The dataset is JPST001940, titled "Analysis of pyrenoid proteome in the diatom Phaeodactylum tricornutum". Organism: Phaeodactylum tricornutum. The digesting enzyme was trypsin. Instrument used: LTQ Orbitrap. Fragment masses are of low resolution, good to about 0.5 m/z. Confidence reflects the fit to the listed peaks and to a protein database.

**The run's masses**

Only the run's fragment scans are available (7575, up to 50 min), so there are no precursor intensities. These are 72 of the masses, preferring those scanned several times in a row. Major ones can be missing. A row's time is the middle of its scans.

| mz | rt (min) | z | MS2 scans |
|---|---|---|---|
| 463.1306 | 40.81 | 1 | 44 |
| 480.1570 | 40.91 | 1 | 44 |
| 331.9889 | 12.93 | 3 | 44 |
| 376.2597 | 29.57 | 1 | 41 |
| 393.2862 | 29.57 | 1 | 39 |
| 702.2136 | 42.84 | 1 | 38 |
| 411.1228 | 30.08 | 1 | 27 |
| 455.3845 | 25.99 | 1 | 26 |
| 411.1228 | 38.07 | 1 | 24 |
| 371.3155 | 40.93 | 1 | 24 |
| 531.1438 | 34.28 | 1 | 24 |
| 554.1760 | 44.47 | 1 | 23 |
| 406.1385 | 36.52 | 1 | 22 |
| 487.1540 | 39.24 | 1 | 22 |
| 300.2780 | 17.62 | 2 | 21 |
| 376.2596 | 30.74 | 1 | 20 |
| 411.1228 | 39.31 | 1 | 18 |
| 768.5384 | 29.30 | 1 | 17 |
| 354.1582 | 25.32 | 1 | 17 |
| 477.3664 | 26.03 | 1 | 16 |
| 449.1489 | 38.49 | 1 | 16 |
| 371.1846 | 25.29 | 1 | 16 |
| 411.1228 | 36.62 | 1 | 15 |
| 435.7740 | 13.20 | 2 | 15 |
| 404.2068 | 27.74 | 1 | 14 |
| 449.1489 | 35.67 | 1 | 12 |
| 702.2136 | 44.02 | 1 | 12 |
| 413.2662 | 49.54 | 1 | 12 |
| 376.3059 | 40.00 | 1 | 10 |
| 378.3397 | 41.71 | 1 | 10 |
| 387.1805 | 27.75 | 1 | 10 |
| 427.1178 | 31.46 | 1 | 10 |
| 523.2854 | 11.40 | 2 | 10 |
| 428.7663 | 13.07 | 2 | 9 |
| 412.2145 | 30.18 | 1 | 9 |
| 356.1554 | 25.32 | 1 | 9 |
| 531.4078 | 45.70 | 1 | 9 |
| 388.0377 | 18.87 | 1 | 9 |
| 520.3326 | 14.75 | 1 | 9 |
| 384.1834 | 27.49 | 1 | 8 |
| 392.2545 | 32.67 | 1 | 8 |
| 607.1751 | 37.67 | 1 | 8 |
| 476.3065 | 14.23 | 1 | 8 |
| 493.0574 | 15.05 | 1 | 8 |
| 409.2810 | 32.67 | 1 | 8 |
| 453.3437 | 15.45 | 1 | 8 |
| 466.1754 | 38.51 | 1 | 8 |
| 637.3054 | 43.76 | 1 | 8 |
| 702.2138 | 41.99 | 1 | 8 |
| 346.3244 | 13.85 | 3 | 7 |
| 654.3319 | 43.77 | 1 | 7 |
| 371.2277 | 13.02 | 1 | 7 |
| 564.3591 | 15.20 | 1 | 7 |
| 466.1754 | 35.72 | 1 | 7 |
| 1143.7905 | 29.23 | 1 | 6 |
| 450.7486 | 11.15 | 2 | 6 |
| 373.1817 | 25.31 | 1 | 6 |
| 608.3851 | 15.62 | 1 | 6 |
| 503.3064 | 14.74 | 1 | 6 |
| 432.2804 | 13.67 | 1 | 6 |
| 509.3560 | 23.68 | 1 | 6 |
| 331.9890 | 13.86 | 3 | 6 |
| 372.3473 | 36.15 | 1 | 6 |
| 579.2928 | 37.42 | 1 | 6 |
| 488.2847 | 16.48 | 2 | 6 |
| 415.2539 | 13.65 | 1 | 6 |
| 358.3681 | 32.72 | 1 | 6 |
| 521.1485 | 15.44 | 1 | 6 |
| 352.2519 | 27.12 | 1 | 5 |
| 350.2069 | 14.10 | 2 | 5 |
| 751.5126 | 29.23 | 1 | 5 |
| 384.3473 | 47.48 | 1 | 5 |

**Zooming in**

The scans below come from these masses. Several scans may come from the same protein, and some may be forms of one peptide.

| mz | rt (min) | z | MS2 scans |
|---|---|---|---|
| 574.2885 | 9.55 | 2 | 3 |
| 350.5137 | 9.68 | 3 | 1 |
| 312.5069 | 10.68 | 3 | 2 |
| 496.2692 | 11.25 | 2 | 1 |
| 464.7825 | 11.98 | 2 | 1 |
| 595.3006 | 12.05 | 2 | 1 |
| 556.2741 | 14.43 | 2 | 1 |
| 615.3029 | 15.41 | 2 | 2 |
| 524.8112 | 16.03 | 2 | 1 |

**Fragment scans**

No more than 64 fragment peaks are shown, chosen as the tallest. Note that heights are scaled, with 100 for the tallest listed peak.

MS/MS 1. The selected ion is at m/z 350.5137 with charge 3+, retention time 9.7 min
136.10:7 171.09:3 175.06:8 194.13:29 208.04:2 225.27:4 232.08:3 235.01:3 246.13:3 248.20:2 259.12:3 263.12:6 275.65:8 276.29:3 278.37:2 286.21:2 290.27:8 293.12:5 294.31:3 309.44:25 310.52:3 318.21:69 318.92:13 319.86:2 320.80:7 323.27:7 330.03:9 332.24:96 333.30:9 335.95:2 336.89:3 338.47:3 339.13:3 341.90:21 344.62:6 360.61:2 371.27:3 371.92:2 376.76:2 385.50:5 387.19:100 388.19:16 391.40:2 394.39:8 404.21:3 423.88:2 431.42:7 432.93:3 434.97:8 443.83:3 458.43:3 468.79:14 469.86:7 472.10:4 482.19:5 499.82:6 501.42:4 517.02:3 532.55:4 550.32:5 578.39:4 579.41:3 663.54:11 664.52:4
Matched peaks:
* 175.06 = y1
* 290.27 = y2
* 387.19 = y3
* 194.13 = y3(2+)
* 550.32 = y4
* 275.65 = y4(2+)
* 468.79 = y7(2+)
* 371.27 = b3
* 663.54 = b5
* 332.24 = b5(2+)
* 136.10 = imm. Y
* 388.19 = y3 isotope
* 664.52 = b5 isotope
Peptide call: IKEEYPDR
How sure: almost certain, 99%
Other possibilities: none found

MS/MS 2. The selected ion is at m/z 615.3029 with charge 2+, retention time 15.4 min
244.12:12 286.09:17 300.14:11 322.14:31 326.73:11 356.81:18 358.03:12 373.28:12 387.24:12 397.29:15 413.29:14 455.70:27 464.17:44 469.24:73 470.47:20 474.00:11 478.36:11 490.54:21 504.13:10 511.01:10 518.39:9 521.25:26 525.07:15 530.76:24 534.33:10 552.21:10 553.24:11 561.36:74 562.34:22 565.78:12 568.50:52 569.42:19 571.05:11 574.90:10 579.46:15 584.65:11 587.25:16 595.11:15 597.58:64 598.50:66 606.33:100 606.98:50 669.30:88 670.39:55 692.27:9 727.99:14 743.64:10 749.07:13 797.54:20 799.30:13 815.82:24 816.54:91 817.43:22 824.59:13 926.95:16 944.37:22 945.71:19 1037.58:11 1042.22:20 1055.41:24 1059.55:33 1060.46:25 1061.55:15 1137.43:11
Matched peaks:
* 322.14 = y2
* 469.24 = y3
* 568.50 = y4
* 669.30 = y5
* 816.54 = y6
* 944.37 = y7
* 1059.55 = y8
* 565.78 = y9(2+)
* 286.09 = b3
* 561.36 = b5
* 1055.41 = b9
* 397.29 = b4-NH3
* 1037.58 = b9-H2O
* 606.33 = precursor-H2O(2+)
* 562.34 = b5 isotope
* 569.42 = y4 isotope
* 817.43 = y6 isotope
* 1060.46 = y8 isotope
Peptide call: VADQFTVM[Oxidation]FR
How sure: almost certain, 99%
Other possibilities: none found

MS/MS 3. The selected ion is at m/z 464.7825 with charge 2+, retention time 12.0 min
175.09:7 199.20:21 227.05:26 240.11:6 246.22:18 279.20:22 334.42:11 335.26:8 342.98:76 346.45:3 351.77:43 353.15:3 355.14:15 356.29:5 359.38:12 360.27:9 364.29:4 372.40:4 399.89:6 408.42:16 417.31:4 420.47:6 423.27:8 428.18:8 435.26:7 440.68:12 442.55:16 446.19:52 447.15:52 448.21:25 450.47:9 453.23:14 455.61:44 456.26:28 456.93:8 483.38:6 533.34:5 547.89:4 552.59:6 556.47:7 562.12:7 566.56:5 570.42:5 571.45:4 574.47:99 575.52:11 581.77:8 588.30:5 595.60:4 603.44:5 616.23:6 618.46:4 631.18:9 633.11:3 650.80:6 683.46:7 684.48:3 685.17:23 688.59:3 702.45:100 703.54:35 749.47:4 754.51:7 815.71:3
Matched peaks:
* 175.09 = y1
* 246.22 = y2
* 359.38 = y3
* 446.19 = y4
* 574.47 = y5
* 702.45 = y6
* 351.77 = y6(2+)
* 408.42 = y7(2+)
* 227.05 = b2
* 355.14 = b3
* 483.38 = b4
* 570.42 = b5
* 683.46 = b6
* 754.51 = b7
* 199.20 = a2
* 455.61 = precursor-H2O(2+)
* 356.29 = b3 isotope
* 575.52 = y5 isotope
* 703.54 = y6 isotope
Peptide call: LLQQSLAR
How sure: almost certain, 99%
Other possibilities: none found

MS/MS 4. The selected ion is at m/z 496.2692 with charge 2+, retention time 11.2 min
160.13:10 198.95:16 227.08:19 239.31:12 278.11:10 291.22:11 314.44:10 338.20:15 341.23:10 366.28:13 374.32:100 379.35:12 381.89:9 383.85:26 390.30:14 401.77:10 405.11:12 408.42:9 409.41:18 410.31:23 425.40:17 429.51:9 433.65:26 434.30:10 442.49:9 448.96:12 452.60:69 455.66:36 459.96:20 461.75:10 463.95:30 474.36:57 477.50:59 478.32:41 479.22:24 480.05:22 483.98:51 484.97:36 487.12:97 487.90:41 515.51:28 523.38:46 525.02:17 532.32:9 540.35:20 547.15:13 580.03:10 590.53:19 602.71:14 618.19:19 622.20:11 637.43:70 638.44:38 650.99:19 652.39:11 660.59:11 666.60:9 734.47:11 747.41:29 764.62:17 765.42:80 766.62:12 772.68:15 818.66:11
Matched peaks:
* 338.20 = y2
* 523.38 = y4
* 637.43 = y5
* 765.42 = y6
* 540.35 = b5
* 434.30 = y3-H2O
* 487.12 = precursor-H2O(2+)
* 638.44 = y5 isotope
Peptide call: LLQNANYR
How sure: more likely than not, 80%
Other possibilities: none found

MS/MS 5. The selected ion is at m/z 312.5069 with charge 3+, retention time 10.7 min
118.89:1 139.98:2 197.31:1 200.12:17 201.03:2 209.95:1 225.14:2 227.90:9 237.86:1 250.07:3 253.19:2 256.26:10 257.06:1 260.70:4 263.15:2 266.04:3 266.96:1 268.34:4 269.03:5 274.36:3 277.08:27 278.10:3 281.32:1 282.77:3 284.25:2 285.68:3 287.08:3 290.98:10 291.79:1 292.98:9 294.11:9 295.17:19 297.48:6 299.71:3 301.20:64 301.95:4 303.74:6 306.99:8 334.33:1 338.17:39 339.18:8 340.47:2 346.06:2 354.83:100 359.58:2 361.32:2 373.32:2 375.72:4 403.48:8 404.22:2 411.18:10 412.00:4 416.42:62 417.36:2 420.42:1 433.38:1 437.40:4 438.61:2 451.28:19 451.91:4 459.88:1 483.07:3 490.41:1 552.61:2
Matched peaks:
* 338.17 = y2
* 437.40 = y3
* 277.08 = y4(2+)
* 354.83 = y5(2+)
* 411.18 = y6(2+)
* 227.90 = b2
* 299.71 = b5(2+)
* 200.12 = a2
Peptide call: NIRDVYR
How sure: highly likely, 90%
Other possibilities: none found

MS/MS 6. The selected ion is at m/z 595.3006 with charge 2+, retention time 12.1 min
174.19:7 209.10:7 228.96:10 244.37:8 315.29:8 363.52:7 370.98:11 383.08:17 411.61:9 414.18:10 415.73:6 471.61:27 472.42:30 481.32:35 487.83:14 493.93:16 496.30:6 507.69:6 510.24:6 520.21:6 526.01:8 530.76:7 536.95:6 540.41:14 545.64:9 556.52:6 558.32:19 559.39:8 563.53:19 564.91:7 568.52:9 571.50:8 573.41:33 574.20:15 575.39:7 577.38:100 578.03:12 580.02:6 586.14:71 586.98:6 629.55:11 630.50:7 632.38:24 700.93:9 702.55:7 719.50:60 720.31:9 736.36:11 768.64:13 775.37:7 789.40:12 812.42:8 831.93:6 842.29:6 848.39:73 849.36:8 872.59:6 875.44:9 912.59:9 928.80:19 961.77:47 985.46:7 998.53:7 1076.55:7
Matched peaks:
* 244.37 = y2
* 315.29 = y3
* 632.38 = y6
* 719.50 = y7
* 848.39 = y8
* 961.77 = y9
* 481.32 = y9(2+)
* 1076.55 = y10
* 228.96 = b2
* 558.32 = b5
* 875.44 = b8
* 702.55 = y7-NH3
* 472.42 = y9-H2O(2+)
* 540.41 = b5-H2O
* 586.14 = precursor-H2O(2+)
* 559.39 = b5 isotope
* 720.31 = y7 isotope
* 849.36 = y8 isotope
Peptide call: LDIESSETAPK
How sure: almost certain, 99%
Other possibilities: none found

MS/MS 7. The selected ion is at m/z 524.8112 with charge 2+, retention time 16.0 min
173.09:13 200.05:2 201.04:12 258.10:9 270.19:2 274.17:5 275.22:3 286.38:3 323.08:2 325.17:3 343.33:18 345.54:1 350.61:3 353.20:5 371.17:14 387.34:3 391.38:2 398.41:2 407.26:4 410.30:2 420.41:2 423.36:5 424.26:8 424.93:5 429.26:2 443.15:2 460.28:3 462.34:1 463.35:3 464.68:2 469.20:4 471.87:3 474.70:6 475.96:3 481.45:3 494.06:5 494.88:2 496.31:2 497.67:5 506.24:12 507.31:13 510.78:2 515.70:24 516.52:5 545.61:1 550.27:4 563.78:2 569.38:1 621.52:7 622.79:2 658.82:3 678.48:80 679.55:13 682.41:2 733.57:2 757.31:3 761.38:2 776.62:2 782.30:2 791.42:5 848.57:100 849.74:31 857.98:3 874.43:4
Matched peaks:
* 274.17 = y2
* 387.34 = y3
* 550.27 = y4
* 678.48 = y6
* 791.42 = y7
* 848.57 = y8
* 201.04 = b2
* 258.10 = b3
* 371.17 = b4
* 874.43 = b9
* 353.20 = b4-H2O
* 410.30 = b5-H2O
* 757.31 = b8-H2O
* 173.09 = a2
* 343.33 = a4
* 515.70 = precursor-H2O(2+)
* 679.55 = y6 isotope
* 849.74 = y8 isotope
Peptide call: TVGIGAYLVR
How sure: almost certain, 99%
Other possibilities: none found

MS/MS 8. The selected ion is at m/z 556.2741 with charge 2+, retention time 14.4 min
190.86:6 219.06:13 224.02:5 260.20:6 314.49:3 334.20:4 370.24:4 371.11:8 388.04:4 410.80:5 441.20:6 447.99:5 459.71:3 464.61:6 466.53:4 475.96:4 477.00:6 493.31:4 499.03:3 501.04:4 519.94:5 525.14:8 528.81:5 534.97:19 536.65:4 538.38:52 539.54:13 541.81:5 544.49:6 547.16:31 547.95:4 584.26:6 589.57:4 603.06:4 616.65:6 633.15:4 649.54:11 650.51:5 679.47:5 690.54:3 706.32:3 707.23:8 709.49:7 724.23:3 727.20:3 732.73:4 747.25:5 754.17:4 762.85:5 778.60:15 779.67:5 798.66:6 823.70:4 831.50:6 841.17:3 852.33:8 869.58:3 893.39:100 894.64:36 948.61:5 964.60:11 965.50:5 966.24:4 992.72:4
Matched peaks:
* 260.20 = y2
* 534.97 = y4
* 649.54 = y5
* 778.60 = y6
* 893.39 = y7
* 964.60 = y8
* 219.06 = b2
* 334.20 = b3
* 724.23 = b6
* 852.33 = b7
* 370.24 = y3-H2O
* 706.32 = b6-H2O
* 707.23 = b6-NH3
* 547.16 = precursor-H2O(2+)
* 650.51 = y5 isotope
* 779.67 = y6 isotope
Peptide call: FADENFQLK
How sure: almost certain, 99%
Other possibilities: none found

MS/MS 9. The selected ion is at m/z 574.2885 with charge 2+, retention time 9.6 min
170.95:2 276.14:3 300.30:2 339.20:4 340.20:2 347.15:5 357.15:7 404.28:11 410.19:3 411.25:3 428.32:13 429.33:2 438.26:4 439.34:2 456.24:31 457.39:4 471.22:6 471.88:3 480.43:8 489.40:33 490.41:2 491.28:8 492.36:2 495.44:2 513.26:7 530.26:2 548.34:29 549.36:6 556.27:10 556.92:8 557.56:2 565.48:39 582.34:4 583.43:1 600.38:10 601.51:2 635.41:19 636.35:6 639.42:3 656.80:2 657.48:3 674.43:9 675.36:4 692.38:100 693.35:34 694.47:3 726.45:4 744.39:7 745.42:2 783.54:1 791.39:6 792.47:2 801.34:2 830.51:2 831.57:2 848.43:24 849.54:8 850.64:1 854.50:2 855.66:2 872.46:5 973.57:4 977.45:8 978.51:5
Matched peaks:
* 276.14 = y2
* 347.15 = y3
* 404.28 = y4
* 491.28 = y5
* 548.34 = y6
* 635.41 = y7
* 692.38 = y8
* 791.39 = y9
* 848.43 = y10
* 977.45 = y11
* 489.40 = y11(2+)
* 300.30 = b3
* 357.15 = b4
* 456.24 = b5
* 513.26 = b6
* 600.38 = b7
* 657.48 = b8
* 744.39 = b9
* 872.46 = b11
* 973.57 = b12
* 530.26 = y6-H2O
* 674.43 = y8-H2O
* 830.51 = y10-H2O
* 480.43 = y11-H2O(2+)
* 339.20 = b4-H2O
* 438.26 = b5-H2O
* 582.34 = b7-H2O
* 639.42 = b8-H2O
* 726.45 = b9-H2O
* 854.50 = b11-H2O
* 428.32 = a5
* 565.48 = precursor-H2O(2+)
* 457.39 = b5 isotope
* 492.36 = y5 isotope
* 549.36 = y6 isotope
* 583.43 = b7-H2O isotope
* 601.51 = b7 isotope
* 636.35 = y7 isotope
* 693.35 = y8 isotope
* 745.42 = b9 isotope
* 792.47 = y9 isotope
* 849.54 = y10 isotope
* 978.51 = y11 isotope
Peptide call: AVEGVGSGSGATR
How sure: almost certain, 99%
Other possibilities: none found

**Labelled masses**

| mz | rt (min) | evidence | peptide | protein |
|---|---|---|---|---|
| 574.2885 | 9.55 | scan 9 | AVEGVGSGSGATR | Peptidyl-prolyl cis-trans isomerase (B7FQT3) |
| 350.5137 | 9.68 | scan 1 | IKEEYPDR | Tubulin beta chain (A0A8J9X3H8) |
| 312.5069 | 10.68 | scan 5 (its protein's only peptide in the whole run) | NIRDVYR | Carbonic anhydrase (Q945G8) (rests on one peptide) |
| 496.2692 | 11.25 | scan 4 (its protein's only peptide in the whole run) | LLQNANYR (uncertain) | PYC1, if the peptide is right (rests on one peptide) |
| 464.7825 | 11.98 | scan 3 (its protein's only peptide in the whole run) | LLQQSLAR | Uncharacterized protein (B7GA54) (rests on one peptide) |
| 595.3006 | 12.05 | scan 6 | LDIESSETAPK | HSP20B |
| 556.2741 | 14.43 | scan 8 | FADENFQLK | Peptidyl-prolyl cis-trans isomerase (B7FQT3) |
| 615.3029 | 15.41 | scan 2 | VADQFTVM[Oxidation]FR | Tubulin beta chain (A0A8J9X3H8) |
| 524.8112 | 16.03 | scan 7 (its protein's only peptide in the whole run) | TVGIGAYLVR | ACC2 (rests on one peptide) |

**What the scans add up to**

- Scans 1 and 2: 2 peptides of Tubulin beta chain (PTTT1_LOCUS7008, A0A8J9X3H8). These scans cover residues 133-140 and 359-368 of its 425 residues.
- Scans 8 and 9: 2 peptides of Peptidyl-prolyl cis-trans isomerase (PHATRDRAFT_43152, B7FQT3). These scans cover residues 83-91 and 141-153 of its 164 residues.